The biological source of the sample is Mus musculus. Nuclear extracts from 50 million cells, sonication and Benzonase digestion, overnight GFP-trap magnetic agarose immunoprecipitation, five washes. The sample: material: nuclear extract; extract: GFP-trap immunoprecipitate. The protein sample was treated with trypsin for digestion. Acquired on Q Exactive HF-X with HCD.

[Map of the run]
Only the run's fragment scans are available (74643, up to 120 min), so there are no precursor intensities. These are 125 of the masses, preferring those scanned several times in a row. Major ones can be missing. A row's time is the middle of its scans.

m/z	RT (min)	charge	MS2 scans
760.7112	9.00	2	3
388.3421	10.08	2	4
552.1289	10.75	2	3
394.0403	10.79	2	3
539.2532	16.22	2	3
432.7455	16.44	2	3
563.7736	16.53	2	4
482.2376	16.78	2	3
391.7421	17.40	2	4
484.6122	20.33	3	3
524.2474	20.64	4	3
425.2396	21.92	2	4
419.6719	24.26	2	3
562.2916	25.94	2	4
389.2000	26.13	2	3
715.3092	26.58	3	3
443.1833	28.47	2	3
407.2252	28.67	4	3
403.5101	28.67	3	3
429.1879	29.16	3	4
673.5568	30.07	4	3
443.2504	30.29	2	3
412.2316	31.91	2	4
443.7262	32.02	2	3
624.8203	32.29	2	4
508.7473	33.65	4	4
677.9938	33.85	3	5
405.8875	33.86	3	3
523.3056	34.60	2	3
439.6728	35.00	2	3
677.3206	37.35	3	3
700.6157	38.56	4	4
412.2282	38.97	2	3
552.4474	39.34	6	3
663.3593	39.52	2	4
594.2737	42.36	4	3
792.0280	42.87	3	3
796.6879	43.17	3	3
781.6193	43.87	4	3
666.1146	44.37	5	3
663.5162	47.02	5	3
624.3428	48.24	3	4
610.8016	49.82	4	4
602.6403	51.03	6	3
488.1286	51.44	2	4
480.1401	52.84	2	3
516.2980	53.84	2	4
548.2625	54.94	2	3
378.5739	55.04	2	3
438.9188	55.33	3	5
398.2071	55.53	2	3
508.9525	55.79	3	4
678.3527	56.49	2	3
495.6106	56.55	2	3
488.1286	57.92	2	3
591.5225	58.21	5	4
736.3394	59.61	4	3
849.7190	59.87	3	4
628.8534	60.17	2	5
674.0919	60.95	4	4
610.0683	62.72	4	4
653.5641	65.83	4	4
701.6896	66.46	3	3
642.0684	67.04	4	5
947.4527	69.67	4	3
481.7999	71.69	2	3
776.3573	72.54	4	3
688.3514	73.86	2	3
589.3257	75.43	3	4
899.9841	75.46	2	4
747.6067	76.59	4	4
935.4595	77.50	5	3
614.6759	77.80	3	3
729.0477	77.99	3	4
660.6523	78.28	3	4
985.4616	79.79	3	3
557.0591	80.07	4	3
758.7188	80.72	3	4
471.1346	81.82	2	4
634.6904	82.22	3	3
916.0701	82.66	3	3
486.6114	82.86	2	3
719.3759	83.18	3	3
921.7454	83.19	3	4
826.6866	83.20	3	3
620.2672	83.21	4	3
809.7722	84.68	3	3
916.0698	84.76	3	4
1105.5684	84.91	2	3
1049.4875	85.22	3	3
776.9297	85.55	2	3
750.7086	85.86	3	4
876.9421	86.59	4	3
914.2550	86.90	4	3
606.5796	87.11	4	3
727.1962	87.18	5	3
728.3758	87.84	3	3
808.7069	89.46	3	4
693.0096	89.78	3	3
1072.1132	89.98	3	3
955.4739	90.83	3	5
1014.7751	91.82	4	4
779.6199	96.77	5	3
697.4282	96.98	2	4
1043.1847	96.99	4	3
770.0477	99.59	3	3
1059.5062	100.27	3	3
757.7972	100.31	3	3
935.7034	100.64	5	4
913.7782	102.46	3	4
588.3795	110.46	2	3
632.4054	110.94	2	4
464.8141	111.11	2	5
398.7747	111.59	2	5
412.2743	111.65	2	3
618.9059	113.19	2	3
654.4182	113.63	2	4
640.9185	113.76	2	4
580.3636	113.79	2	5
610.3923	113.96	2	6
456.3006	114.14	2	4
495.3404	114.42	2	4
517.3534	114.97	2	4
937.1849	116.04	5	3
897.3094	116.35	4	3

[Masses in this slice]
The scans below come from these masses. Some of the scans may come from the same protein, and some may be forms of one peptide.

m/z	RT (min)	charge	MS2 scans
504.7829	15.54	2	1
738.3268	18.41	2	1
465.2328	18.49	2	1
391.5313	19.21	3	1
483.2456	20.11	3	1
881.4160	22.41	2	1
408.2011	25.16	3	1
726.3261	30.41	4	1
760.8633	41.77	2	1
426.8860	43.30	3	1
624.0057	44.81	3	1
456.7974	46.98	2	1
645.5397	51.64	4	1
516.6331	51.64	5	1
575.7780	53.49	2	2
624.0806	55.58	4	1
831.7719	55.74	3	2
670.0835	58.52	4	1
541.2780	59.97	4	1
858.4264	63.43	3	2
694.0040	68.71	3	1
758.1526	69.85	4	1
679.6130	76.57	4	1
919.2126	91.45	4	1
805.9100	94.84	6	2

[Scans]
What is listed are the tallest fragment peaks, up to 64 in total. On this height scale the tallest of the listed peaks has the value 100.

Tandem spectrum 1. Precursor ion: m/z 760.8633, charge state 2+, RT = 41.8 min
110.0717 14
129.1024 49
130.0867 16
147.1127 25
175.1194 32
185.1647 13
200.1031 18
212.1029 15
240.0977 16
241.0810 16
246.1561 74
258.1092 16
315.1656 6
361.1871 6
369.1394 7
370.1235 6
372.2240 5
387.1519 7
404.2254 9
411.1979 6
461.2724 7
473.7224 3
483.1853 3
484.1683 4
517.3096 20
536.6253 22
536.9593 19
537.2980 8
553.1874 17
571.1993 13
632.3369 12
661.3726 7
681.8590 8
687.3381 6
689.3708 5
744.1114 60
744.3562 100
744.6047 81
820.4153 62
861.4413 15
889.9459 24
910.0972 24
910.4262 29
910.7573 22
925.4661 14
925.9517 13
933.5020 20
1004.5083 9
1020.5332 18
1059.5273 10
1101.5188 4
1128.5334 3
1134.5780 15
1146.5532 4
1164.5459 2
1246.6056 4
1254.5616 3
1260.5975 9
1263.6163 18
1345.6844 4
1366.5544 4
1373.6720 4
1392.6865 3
Explained peaks: y7 820.42, y1 175.12, y8 933.50, y4 517.31, y9 1020.53, y11 1263.62, b2-NH3 241.08, b2 258.11, b2-H2O 240.10, y10 1134.58, b5-NH3 571.20, y5 632.34, y3 404.23, b3-H2O 369.14, b3 387.15, b3-NH3 370.12, internal NSL 315.17, b4-NH3 484.17, b4-H2O 483.19
Candidates, best first:
1) QEENSLTSDLQTR (0.99)
Source protein: Chromatin remodeling regulator CECR2 (Cecr2, E9Q2Z1)

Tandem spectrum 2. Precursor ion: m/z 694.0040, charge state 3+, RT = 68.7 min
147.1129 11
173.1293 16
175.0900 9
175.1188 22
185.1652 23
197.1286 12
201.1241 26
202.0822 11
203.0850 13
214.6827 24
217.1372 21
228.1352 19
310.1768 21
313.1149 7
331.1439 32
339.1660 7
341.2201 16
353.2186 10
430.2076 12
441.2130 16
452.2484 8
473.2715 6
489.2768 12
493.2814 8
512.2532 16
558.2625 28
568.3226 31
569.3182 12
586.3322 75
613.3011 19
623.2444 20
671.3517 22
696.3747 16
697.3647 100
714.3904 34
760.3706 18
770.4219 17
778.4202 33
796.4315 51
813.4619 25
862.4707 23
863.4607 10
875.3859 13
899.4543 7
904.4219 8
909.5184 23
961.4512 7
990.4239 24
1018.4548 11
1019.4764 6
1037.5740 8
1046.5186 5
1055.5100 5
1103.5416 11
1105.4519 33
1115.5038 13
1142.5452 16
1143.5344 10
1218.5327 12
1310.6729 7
Explained peaks: y9 1105.45, y8 990.42, b7 862.47, y2 310.18, b4-H2O++ 228.14, y5 613.30, y6 760.37, y3 441.21, b3-NH3 341.22, y4 512.25, y10 1218.53, y1 147.11, b4 473.27
Candidates, best first:
1) KTKDLFELDDDFTAMYK (0.99)
Source protein: Chromatin remodeling regulator CECR2 (Cecr2, E9Q2Z1)

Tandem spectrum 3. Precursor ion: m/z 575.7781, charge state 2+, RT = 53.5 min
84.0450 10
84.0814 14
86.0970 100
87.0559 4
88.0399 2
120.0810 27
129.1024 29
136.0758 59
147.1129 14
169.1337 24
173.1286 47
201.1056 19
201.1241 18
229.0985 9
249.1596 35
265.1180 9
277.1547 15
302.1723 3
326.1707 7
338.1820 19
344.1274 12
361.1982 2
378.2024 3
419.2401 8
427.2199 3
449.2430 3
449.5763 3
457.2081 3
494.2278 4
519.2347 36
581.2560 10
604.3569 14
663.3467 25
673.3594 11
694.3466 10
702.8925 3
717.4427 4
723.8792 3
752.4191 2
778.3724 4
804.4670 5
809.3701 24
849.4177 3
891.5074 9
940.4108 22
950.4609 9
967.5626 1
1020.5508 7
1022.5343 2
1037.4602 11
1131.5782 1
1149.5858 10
Explained peaks: immonium L/I 86.10, y9++ 519.23, y1-H2O 129.10, y7 809.37, y8 940.41, y1 147.11, immonium K-NH3 84.08, internal PMD 344.13, y9 1037.46, immonium E-H2O 84.05, y6 694.35, y5 581.26, y4 494.23, b4 457.21, immonium D 88.04
Candidates, best first:
1) IPMDISSMEK (0.99)
Source protein: Chromatin remodeling regulator CECR2 (Cecr2, E9Q2Z1)

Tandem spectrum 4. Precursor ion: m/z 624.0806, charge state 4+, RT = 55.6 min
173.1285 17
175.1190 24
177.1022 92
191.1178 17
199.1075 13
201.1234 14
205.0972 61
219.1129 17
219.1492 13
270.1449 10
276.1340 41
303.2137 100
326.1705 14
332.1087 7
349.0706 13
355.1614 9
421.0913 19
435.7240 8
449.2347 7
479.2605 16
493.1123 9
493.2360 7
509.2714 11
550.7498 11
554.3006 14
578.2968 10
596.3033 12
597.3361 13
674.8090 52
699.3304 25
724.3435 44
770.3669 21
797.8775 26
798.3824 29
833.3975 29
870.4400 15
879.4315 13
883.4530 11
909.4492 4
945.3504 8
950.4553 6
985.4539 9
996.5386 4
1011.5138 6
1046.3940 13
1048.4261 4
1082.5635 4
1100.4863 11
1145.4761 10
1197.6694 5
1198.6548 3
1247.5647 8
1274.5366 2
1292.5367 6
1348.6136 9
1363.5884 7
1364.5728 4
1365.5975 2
Explained peaks: b2 199.11, b7 596.30, b6 509.27, b7-H2O 578.30, b3 270.14, y3-NH3 332.11, b10 950.46, y10-NH3 1082.56
Candidates, best first:
1) TPAPAASPEQLPPHKTPTLPLDQS (0.90)
Source protein: Chromatin remodeling regulator CECR2 (Cecr2, E9Q2Z1)

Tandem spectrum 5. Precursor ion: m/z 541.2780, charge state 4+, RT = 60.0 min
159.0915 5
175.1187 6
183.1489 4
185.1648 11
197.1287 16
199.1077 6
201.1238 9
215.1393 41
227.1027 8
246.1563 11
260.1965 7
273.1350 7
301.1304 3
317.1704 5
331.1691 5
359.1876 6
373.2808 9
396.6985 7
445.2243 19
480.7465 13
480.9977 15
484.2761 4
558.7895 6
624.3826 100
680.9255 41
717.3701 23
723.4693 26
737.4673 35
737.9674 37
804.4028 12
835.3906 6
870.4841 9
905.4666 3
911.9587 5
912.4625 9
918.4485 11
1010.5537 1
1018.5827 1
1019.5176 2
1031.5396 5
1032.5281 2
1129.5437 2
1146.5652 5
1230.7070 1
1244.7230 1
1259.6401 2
Explained peaks: a2 215.14, y6 717.37, y17++++ 13C 481.00, y17++++ 480.75, y7 804.40, y8 918.45, y16++ 13C 912.46, y6++ 359.19, y9 1031.54, y10 1146.57, y16++ 911.96, y10-NH3 1129.54, y11 1259.64
Candidates, best first:
1) ELPPELSHLDLNSPMREGK (0.90)
Source protein: Chromatin remodeling regulator CECR2 (Cecr2, E9Q2Z1)

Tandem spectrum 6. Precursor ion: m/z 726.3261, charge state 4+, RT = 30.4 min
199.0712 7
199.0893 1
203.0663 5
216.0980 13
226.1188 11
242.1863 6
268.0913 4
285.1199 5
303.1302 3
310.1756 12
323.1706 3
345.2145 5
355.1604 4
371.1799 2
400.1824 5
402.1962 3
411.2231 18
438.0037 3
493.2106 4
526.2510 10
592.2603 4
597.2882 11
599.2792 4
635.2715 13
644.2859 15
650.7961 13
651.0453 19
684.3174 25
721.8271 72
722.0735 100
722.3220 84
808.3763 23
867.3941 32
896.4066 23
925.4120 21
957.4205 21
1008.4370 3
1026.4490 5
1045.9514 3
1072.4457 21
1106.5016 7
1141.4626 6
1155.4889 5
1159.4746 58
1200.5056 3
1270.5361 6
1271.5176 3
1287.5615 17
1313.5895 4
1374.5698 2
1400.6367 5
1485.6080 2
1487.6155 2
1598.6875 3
Explained peaks: parent-NH3++++ 722.07, parent-NH3++++ 13C 722.32, parent-H2O++++ 721.83, y11 1159.47, y23+++ 867.39, y6 684.32, b14++ 808.38, y24+++ 896.41, y25+++ 925.41, y9 957.42, y10 1072.45, y23++++ 13C 651.05, y3 411.22, b11 1287.56, b11++ 644.29, b11-H2O++ 635.27, y23++++ 650.80, b2 216.10, y2 310.18, y5 597.29, internal PQ 226.12, y4 526.25, b2-NH3 199.07, b11-NH3 1270.54, y11-H2O 1141.46, internal LK 242.19, y13 1400.64, b9-NH3 1026.45, internal DS 203.07, b10-NH3 1155.49, b4 400.18, b3-H2O 285.12, internal PQE 355.16, internal KSDA 402.20, b14-NH3 1598.69, b3 303.13, b13-NH3 1485.61, b12 1374.57
Candidates, best first:
1) QSSPQERETEDSQLKSDASDSADTYK (0.99)
Source protein: Chromatin remodeling regulator CECR2 (Cecr2, E9Q2Z1)

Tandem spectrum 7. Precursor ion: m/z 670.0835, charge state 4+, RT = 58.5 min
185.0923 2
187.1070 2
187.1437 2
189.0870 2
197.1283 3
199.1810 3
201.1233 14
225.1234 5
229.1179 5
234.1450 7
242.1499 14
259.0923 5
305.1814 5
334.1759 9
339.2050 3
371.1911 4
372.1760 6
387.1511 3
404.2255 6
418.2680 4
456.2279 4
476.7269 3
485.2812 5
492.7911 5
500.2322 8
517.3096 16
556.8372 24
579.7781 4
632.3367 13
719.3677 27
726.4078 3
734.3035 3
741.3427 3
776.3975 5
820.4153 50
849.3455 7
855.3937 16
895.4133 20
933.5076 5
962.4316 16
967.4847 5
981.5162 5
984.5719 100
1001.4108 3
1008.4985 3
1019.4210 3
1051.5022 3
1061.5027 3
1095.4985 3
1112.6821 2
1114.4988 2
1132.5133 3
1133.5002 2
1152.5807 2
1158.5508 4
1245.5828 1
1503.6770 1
Relative to scan 1, the neutral mass is about 1156.59 Da heavier. The peaks in common include that scan's y3, y4, y5, y7 and y8.
Explained peaks: y7 820.42, y6 719.37, y4 517.31, b2 242.15, y5 632.34, b4 500.23, internal EEI 372.18, y3 404.23, y8 933.51, b2-NH3 225.12, b3 371.19, b6 726.41, internal QEE 387.15
Candidates, best first:
1) LQEEIISSEKQEENSLTSDLQTR (0.90)
Source protein: Chromatin remodeling regulator CECR2 (Cecr2, E9Q2Z1)

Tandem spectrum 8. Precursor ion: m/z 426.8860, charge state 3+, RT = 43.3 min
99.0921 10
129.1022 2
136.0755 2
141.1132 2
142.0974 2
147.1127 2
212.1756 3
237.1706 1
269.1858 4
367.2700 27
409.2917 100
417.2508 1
Explained peaks: y1 147.11, y1-H2O 129.10
Candidates, best first:
1) IPMDISSMEKK (0.60)
Source protein: Chromatin remodeling regulator CECR2 (Cecr2, E9Q2Z1), if the peptide is right

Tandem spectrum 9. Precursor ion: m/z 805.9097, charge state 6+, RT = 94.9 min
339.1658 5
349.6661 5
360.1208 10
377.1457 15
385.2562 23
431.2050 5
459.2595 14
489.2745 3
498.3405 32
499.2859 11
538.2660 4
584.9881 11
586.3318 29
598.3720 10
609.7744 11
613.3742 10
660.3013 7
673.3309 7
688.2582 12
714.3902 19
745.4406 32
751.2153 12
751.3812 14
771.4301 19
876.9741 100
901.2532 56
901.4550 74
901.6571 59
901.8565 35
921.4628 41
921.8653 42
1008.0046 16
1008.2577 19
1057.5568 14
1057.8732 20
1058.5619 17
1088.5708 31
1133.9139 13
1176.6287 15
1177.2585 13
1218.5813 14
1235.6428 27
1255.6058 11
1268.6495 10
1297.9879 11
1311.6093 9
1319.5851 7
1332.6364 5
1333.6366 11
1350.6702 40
Explained peaks: y15++ 876.97, y4 498.34, y3 385.26, y13++ 771.43, y12-NH3++ 714.39, y26+++ 1057.56, y15+++ 584.99, y31+++ 1268.65, y5 613.37
Candidates, best first:
1) DITPQTFHSYLEDIINYRWELEEGKPNPLREASFQDLPLR (0.60)
Source protein: Chromatin remodeling regulator CECR2 (Cecr2, E9Q2Z1), if the peptide is right

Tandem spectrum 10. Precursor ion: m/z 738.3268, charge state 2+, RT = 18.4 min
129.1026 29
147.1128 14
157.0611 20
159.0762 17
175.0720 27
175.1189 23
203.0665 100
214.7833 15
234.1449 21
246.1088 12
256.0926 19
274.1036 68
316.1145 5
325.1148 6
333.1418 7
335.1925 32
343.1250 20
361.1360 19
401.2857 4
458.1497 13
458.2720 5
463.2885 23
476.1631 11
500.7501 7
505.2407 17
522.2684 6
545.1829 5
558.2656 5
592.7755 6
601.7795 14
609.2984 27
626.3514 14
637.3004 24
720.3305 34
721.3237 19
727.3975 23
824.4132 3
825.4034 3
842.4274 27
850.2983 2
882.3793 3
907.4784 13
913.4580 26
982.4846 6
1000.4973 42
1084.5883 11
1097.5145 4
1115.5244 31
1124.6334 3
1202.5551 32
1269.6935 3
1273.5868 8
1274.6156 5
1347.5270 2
Explained peaks: b2 203.07, b3 274.10, y9 1000.50, y3 335.19, y11 1202.56, y10 1115.52, y1-H2O 129.10, y7 842.43, a2 175.07, y8 913.46, y12++ 637.30, y6 727.40, y4 463.29, y2 234.14, b4-H2O 343.13, b3-H2O 256.09, b4 361.14, internal AS 159.08, y1 147.11, y11++ 601.78, y5 626.35, b5-H2O 458.15, a3 246.11, b5 476.16, y12 1273.59, a4 333.14, y9++ 500.75, y11-H2O++ 592.78, y9-H2O 982.48, y10++ 558.27, b6-H2O 545.18, y10-H2O 1097.51, y7-H2O 824.41, y7-NH3 825.40
Candidates, best first:
1) SDASDSADTYKTSK (0.99)
Source protein: Chromatin remodeling regulator CECR2 (Cecr2, E9Q2Z1)

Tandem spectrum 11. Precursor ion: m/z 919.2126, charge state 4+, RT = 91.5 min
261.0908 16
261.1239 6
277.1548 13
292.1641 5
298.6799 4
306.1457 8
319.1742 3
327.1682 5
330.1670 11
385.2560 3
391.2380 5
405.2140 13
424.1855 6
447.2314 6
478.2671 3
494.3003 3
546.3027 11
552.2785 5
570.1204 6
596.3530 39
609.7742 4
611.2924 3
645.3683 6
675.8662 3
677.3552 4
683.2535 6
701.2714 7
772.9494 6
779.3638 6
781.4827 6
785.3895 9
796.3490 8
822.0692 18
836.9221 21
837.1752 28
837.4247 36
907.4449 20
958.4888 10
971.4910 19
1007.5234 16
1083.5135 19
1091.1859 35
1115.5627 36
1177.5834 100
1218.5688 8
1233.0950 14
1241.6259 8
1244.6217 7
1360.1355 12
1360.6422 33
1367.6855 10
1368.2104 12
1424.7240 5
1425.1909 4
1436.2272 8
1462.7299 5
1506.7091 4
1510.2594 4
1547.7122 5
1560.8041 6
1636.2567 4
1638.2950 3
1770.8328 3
Explained peaks: y5 596.35, y27++++ 13C2 837.42, y27+++ 1115.56, y27++++ 13C 837.18, y27++++ 836.92, y16++ 1007.52, b3 330.17, y22++ 1367.69, b7-H2O 785.39, y23++ 1436.23, internal TPQ 327.17, b13 1547.71, y7++ 391.24, y5++ 298.68, internal PQTFH 611.29, y3 385.26
Candidates, best first:
1) DITPQTFHSYLEDIINYRWELEEGKPNPLR (0.90)
Source protein: Chromatin remodeling regulator CECR2 (Cecr2, E9Q2Z1)
Likely co-fragmented peptide: MEPNCAICTLLMPYYKPDSSKEENDSRWETAVNEVVQSGR, 5+, precursor 918.83. Ions: b2 261.09, y3 319.17, y4 447.23, y5 546.30, y6 645.37

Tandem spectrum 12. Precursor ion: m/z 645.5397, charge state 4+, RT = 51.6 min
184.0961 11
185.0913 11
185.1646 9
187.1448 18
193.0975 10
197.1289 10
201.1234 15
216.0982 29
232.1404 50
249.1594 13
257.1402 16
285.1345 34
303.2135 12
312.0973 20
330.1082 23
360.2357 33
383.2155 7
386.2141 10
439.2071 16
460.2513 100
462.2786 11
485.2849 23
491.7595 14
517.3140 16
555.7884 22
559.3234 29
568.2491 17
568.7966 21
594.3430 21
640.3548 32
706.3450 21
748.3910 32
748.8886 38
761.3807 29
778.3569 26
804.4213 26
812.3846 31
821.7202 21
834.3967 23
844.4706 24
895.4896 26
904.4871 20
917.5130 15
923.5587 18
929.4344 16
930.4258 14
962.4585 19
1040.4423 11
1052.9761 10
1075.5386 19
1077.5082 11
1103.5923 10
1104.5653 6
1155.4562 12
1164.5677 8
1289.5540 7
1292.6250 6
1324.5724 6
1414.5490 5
Explained peaks: b2 285.13, y12++ 812.38, y6 804.42, b5 568.25, a2 257.14, b4 439.21, y7 917.51, y2 303.21, y8 1103.59
Candidates, best first:
1) HFPGEDGDTDEEFWIKEDEKR (0.90)
Source protein: Chromatin remodeling regulator CECR2 (Cecr2, E9Q2Z1)

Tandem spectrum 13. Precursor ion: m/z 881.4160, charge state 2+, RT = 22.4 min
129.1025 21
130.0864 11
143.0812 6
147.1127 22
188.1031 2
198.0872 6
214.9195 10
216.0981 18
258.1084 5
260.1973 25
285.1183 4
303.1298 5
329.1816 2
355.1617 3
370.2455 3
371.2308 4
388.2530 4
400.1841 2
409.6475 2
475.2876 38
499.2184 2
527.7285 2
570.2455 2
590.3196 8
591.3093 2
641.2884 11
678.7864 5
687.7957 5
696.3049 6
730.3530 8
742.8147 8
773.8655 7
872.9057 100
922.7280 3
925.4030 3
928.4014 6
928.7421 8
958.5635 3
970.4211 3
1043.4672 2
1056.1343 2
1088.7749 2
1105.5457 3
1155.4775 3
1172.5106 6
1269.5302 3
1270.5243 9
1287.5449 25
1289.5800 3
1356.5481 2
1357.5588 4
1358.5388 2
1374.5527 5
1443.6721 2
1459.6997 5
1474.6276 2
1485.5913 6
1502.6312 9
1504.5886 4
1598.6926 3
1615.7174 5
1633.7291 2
Relative to scan 6, the neutral mass is about 1140.46 Da lighter. The peaks in common include scan 6's b2, b3, b4 and b11.
Explained peaks: parent-NH3++ 872.91, y4 475.29, y2 260.20, b11 1287.54, y1 147.11, y1-H2O 129.10, b2 216.10, y1-NH3 130.09, b13 1502.63, b11-NH3 1270.52, y12++ 730.35, b13-H2O++ 742.81, y5 590.32, y13++ 773.87, b10 1172.51, b13-NH3 1485.59, b2-H2O 198.09, b3 303.13, b14 1615.72, y12 1459.70, b12++ 687.80, b12-H2O++ 678.79, internal QE 258.11, b3-H2O 285.12, y3-NH3 371.23, y3 388.25, b12-NH3 1357.56, b14-NH3 1598.69, y9 1105.55, b10-NH3 1155.48, y3-H2O 370.25, b8-NH3 925.40, b11-H2O 1269.53, internal PQE 355.16, b9 1043.47, b4 400.18, a2 188.10, internal SQL 329.18, b12-H2O 1356.55
Candidates, best first:
1) QSSPQERETEDSQLK (0.99)
Source protein: Chromatin remodeling regulator CECR2 (Cecr2, E9Q2Z1)

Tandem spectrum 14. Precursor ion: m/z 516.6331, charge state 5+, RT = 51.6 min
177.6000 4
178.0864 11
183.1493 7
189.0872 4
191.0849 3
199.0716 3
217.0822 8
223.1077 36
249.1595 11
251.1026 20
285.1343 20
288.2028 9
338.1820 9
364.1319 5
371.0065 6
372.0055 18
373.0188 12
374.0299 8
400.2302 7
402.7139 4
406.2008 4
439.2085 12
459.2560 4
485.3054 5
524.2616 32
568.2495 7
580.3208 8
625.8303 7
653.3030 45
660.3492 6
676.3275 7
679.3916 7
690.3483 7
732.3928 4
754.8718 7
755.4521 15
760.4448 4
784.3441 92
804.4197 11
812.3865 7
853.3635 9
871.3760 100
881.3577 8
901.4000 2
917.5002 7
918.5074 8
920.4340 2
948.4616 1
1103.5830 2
The same neutral mass as scan 12, at another charge and at about the same time. Shared peaks include scan 12's b2, b4, b5, y6, y7, y8 and y12++.
Explained peaks: b2 285.13, b4 439.21, y6 804.42, y7 13C 918.51, b5 568.25, y12++ 812.39, y7 917.50, y9++ 625.83, y11++ 754.87, y5 676.33, y10++ 690.35, y7++ 459.26, y6++ 402.71, y8 1103.58
Candidates, best first:
1) HFPGEDGDTDEEFWIKEDEKR (0.99)
Source protein: Chromatin remodeling regulator CECR2 (Cecr2, E9Q2Z1)

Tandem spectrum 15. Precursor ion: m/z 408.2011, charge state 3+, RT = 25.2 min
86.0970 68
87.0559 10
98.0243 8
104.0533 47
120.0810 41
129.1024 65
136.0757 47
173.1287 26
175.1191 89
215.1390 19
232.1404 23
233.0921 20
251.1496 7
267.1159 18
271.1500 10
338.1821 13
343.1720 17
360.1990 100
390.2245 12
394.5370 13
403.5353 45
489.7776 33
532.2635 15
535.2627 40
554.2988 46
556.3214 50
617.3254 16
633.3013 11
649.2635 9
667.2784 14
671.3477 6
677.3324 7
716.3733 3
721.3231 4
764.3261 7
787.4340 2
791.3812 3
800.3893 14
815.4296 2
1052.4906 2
Explained peaks: y3 360.20, y1 175.12, y5 556.32, immonium M 104.05, immonium Y 136.08, y2 232.14, a2 267.12, y3-NH3 343.17, y7 800.39, b5 667.28, b5-H2O 649.26, b6 764.33, y6 671.35
Candidates, best first:
1) MYKEDPVQGR (0.99)
Source protein: Chromatin remodeling regulator CECR2 (Cecr2, E9Q2Z1)

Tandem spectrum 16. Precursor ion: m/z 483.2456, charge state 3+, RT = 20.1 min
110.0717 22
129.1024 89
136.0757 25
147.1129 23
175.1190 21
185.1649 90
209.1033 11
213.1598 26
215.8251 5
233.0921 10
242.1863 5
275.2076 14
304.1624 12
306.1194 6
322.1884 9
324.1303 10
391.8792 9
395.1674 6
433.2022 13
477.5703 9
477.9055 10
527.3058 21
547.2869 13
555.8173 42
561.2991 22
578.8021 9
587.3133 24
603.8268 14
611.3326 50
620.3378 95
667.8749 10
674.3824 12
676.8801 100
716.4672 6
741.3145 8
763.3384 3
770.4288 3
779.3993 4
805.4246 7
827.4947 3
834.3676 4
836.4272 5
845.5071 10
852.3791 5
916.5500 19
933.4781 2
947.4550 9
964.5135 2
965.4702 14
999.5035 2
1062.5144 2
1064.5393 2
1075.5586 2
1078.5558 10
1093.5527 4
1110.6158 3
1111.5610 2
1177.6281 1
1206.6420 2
Explained peaks: y4 561.30, y1 175.12, y3 433.20, y5 674.38, y2 304.16, parent-NH3+++ 13C 477.91, parent-NH3+++ 477.57, y6 805.42, y7 933.48, y8 1062.51
Candidates, best first:
1) KEQEQMLKEER (0.90)
Source protein: Chromatin remodeling regulator CECR2 (Cecr2, E9Q2Z1)

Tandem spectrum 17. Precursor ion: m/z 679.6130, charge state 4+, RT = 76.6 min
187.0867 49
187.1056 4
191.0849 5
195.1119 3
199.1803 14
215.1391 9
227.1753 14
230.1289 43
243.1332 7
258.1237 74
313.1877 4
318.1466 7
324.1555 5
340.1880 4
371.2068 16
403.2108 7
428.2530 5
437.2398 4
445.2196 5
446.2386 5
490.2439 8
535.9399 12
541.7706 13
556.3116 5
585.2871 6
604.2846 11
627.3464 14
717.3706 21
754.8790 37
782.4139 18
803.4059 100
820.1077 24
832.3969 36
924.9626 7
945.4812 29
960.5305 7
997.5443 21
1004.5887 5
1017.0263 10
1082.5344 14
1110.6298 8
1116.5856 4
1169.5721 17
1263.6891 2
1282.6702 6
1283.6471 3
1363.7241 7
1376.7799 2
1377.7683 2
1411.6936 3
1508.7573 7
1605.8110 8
Explained peaks: y14++ 803.41, b2 258.12, a2 230.13, y13++ 754.88, y7 832.40, y8 945.48, y22+++ 820.11, b9 997.54, y6 717.37, y21+++ 782.41, y10 1169.57, b3 371.21, internal LL-CO 199.18, internal LL 227.18, y9 1082.53, y9++ 541.77, y14+++ 535.94, y5 604.28, y18++ 1017.03, internal EL-CO 215.14, b10 1110.63, y14 1605.81, y4 490.24, y13 1508.76, internal EL 243.13, y3 403.21, y10++ 585.29, internal PPE 324.16, internal GKEL 428.25, internal ELPP 437.24, internal LAQ 313.19, internal ELP 340.19, internal PP 195.11, y12 1411.69
Candidates, best first:
1) AWLLAQGKELPPELSHLDLNSPMR (0.99)
Source protein: Chromatin remodeling regulator CECR2 (Cecr2, E9Q2Z1)

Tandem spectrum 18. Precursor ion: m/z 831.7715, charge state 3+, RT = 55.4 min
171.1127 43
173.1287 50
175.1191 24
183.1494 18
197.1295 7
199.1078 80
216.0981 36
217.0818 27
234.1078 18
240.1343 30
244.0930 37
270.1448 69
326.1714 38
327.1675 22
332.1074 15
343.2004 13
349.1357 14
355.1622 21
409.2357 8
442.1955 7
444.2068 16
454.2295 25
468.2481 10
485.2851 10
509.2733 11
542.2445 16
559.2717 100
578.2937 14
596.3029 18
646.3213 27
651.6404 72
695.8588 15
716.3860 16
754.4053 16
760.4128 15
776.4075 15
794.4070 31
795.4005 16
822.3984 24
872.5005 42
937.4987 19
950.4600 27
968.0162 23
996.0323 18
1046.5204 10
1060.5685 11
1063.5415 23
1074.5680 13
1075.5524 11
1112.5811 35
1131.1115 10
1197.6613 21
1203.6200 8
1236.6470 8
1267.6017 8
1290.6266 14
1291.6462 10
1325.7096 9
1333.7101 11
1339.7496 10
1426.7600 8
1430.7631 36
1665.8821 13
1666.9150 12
Same neutral mass as scan 4, at another charge and at about the same time. Shared peaks include scan 4's b2, b3, b6, b7 and b10.
Explained peaks: y5 559.27, b2 199.11, b3 270.14, a2 171.11, internal PLD 326.17, internal DQ 244.09, y2-H2O 216.10, y13 1430.76, y21++ 1112.58, a9 794.41, internal APA 240.13, y2-NH3 217.08, b10 950.46, internal PLDQ 454.23, b9 822.40, b11 1063.54, b19++ 968.02, internal PAAS 327.17, internal PEQ 355.16, y2 234.11, b7 596.30, y5-NH3 542.24, y4-H2O 444.21, y3-NH3 332.11, y3 349.14, b7-H2O 578.29, b6 509.27, y12 1333.71, b11-NH3 1046.52, internal PEQL 468.25, y11 1236.65, internal SPEQ 442.20
Candidates, best first:
1) TPAPAASPEQLPPHKTPTLPLDQS (0.99)
Source protein: Chromatin remodeling regulator CECR2 (Cecr2, E9Q2Z1)

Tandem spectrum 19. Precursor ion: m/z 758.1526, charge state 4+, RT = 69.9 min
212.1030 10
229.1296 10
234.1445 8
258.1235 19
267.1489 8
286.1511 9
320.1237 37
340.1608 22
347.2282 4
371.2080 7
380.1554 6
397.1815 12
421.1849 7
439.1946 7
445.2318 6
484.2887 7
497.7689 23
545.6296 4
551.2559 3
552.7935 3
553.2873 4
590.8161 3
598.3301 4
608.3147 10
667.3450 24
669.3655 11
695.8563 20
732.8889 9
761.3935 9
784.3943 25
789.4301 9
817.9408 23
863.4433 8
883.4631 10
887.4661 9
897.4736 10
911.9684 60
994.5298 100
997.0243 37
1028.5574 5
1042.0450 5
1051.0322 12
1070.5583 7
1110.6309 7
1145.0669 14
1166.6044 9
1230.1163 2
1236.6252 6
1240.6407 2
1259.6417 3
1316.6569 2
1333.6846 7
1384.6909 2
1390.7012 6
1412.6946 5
Relative to scan 17, this peptide measures about 314.16 Da heavier. Recurring here: that scan's b2, b3 and b10. Moved by the same mass, divided by the ion's charge: that scan's y8 to 1259.64 (y11 here), y13++ to 911.97 (y16++ here).
Explained peaks: y16++ 911.97, b2 258.12, y16+++ 608.31, y15++ 863.44, b10 1110.63, b4 484.29, b3 371.21, y11 1259.64
Candidates, best first:
1) AWLLAQGKELPPELSHLDLNSPMREGK (0.90)
Source protein: Chromatin remodeling regulator CECR2 (Cecr2, E9Q2Z1)

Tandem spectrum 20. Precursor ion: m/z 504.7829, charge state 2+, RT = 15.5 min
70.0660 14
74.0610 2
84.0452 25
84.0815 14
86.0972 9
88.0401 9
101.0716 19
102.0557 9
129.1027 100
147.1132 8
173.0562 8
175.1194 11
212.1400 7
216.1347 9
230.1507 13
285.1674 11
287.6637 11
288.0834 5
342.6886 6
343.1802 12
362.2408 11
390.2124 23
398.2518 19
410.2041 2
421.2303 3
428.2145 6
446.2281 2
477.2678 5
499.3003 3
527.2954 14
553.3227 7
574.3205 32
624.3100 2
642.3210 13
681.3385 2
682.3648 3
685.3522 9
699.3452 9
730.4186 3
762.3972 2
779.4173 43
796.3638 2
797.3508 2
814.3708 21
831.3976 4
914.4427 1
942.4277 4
Explained peaks: y6 779.42, immonium E-H2O 84.05, y6++ 390.21, immonium Q 101.07, immonium P 70.07, immonium K-NH3 84.08, b2 230.15, y1 175.12, b5++ 285.17, immonium L/I 86.10, immonium E 102.06, b2-H2O 212.14, y4 553.32, y5 682.36, a1 74.06, y6-NH3 762.40
Candidates, best first:
1) TKPELQHR (0.99)
Source protein: Chromatin remodeling regulator CECR2 (Cecr2, E9Q2Z1)

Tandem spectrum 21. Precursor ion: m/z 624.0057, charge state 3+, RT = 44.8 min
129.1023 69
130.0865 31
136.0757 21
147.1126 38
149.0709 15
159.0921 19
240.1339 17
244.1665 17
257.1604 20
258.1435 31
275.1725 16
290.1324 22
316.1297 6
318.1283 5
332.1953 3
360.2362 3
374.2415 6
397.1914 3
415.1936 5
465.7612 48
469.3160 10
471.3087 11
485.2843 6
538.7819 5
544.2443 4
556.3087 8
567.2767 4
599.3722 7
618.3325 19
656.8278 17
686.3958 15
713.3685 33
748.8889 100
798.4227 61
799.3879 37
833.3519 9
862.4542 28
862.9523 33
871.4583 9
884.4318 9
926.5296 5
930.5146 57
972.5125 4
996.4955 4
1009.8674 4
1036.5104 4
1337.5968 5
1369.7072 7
Explained peaks: b12++ 748.89, y1-H2O 129.10, b13++ 798.42, y1 147.11, b11++ 713.37, b14++ 13C 862.95, y1-NH3 130.09, y2-NH3 258.14, b14++ 862.45, y2-H2O 257.16, parent-NH3+++ 618.33, b10++ 656.83, y2 275.17, y10++ 599.37, y3 374.24, b3 415.19
Candidates, best first:
1) REEEEERQLLLAVQK (0.99)
Source protein: Chromatin remodeling regulator CECR2 (Cecr2, E9Q2Z1)

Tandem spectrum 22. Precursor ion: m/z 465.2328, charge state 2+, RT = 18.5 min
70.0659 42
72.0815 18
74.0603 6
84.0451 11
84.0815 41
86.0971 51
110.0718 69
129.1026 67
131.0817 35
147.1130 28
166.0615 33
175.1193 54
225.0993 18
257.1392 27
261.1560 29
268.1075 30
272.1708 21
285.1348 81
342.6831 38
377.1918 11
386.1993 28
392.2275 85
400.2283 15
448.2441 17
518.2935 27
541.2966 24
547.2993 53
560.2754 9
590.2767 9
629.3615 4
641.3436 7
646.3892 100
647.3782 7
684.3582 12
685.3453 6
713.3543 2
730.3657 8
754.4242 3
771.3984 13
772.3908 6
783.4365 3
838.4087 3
Explained peaks: immonium H 110.07, y1 175.12, y4 547.30, immonium P 70.07, y5++ 342.68, a2 131.08, y6++ 386.20, y2 272.17, y3 400.23, y6 771.40, y5 684.36, y6-H2O++ 377.19, immonium Q-NH3 84.05
Candidates, best first:
1) SASHFQPR (0.99)
Source protein: Chromatin remodeling regulator CECR2 (Cecr2, E9Q2Z1)

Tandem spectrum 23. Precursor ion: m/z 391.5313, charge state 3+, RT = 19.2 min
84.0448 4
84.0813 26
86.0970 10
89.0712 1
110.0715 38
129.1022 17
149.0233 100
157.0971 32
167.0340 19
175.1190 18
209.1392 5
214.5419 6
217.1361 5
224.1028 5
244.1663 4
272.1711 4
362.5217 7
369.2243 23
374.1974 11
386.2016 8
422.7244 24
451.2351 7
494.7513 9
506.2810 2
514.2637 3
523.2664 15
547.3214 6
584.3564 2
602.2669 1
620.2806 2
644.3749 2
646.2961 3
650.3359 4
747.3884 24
Explained peaks: immonium H 110.07, a2 157.10, y8++ 422.72, y7 747.39, y3 369.22, y1 175.12, y7++ 374.20, y10++ 494.75, y9++ 451.24, y11+++ 362.52, y2 272.17, y6 650.34, y4 506.28
Candidates, best first:
1) SPSGPPGSHPPR (0.99)
Source protein: Chromatin remodeling regulator CECR2 (Cecr2, E9Q2Z1)

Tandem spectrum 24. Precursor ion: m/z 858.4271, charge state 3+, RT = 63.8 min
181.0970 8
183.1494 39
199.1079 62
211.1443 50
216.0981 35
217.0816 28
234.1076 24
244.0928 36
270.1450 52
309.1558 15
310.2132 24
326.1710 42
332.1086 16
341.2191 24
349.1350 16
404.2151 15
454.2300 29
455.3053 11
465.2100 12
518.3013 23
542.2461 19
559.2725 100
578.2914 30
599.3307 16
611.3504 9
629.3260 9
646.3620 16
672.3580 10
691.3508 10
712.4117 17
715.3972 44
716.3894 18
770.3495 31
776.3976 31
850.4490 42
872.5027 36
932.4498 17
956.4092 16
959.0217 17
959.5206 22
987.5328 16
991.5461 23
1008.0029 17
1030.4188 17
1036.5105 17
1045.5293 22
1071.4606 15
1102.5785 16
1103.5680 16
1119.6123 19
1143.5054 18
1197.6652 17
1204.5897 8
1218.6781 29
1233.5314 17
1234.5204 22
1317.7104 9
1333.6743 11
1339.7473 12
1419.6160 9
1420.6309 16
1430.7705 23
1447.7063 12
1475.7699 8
Relative to scan 4, the neutral mass is about 79.97 Da heavier. Shared peaks include that scan's b2 and b3. Shifted by that mass: scan 4's b10 to 1030.42.
Explained peaks: y5 559.27, b2 199.11, b3 270.15, internal PLD 326.17, y2-H2O 216.10, b7-H3PO4 578.29, internal PLDQ 454.23, y2-NH3 217.08, y2 234.11, y13 1430.77, b11-H3PO4 1045.53, b19-H3PO4++ 13C 959.52, y5-NH3 542.25, b11 1143.51, b19-H3PO4++ 959.02, b10-H3PO4 932.45, b19++ 1008.00, b10 1030.42, y21-H3PO4++ 1103.57, y3-NH3 332.11, y3 349.14, y6 672.36, b2-H2O 181.10
Candidates, best first:
1) TPAPAAS(+79.97)PEQLPPHKTPTLPLDQS (0.80)
Source protein: Chromatin remodeling regulator CECR2 (Cecr2, E9Q2Z1), if the peptide is right

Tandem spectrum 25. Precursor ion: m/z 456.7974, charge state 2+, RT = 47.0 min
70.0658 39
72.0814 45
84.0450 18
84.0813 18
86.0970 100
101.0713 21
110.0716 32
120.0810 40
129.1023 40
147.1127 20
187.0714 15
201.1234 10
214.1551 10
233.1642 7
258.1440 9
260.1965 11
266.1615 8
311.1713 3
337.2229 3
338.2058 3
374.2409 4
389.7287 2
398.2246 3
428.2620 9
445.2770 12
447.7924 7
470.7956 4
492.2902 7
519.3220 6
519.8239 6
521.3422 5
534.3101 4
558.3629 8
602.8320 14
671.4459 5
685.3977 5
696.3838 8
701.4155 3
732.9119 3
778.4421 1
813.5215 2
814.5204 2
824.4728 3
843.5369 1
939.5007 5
Explained peaks: immonium L/I 86.10, immonium V 72.08, y1-H2O 129.10, a1 101.07, y1 147.11, immonium K-NH3 84.08, immonium Q-NH3 84.05, y4 445.28, a2 214.16, y2-NH3 258.14, y5 558.36, parent-H2O++ 447.79, y6 671.45, b5-H2O 521.34, y3 374.24, b3-NH3 338.21, b3-H2O 337.22
Candidates, best first:
1) QLLLAVQK (0.99)
Source protein: Chromatin remodeling regulator CECR2 (Cecr2, E9Q2Z1)

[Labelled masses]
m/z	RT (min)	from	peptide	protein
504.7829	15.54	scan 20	TKPELQHR	Cecr2
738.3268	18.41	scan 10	SDASDSADTYKTSK	Cecr2
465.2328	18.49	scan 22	SASHFQPR	Cecr2
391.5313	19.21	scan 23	SPSGPPGSHPPR	Cecr2
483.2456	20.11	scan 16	KEQEQMLKEER	Cecr2
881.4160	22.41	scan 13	QSSPQERETEDSQLK	Cecr2
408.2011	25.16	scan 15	MYKEDPVQGR	Cecr2
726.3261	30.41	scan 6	QSSPQERETEDSQLKSDASDSADTYK	Cecr2
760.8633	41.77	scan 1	QEENSLTSDLQTR	Cecr2
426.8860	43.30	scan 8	IPMDISSMEKK (uncertain)	Cecr2, if the peptide is right
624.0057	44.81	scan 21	REEEEERQLLLAVQK	Cecr2
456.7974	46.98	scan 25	QLLLAVQK	Cecr2
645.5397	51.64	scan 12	HFPGEDGDTDEEFWIKEDEKR	Cecr2
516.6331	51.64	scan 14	HFPGEDGDTDEEFWIKEDEKR	Cecr2
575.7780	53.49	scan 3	IPMDISSMEK	Cecr2
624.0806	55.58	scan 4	TPAPAASPEQLPPHKTPTLPLDQS	Cecr2
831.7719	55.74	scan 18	TPAPAASPEQLPPHKTPTLPLDQS	Cecr2
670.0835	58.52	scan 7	LQEEIISSEKQEENSLTSDLQTR	Cecr2
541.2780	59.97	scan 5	ELPPELSHLDLNSPMREGK	Cecr2
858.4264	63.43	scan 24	TPAPAAS(+79.97)PEQLPPHKTPTLPLDQS (uncertain)	Cecr2, if the peptide is right
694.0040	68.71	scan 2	KTKDLFELDDDFTAMYK	Cecr2
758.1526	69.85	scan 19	AWLLAQGKELPPELSHLDLNSPMREGK	Cecr2
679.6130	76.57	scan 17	AWLLAQGKELPPELSHLDLNSPMR	Cecr2
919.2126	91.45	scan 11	DITPQTFHSYLEDIINYRWELEEGKPNPLR	Cecr2
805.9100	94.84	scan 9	DITPQTFHSYLEDIINYRWELEEGKPNPLREASFQDLPLR (uncertain)	Cecr2, if the peptide is right

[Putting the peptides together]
- Scans 1, 2, 3, 4, 5, 6, 7, 10, 11, 12, 13, 14, 15, 16, 17, 18, 19, 20, 21, 22, 23 and 25: 20 peptides of Chromatin remodeling regulator CECR2 (Cecr2, E9Q2Z1). These scans cover residues 72-101, 164-173, 210-232, 297-304, 332-357, 382-425, 457-466, 518-538, 981-1009, 1210-1221, 1343-1350 and 1430-1453 of its 1453 residues. Scans 8, 9 and 24 may belong here too.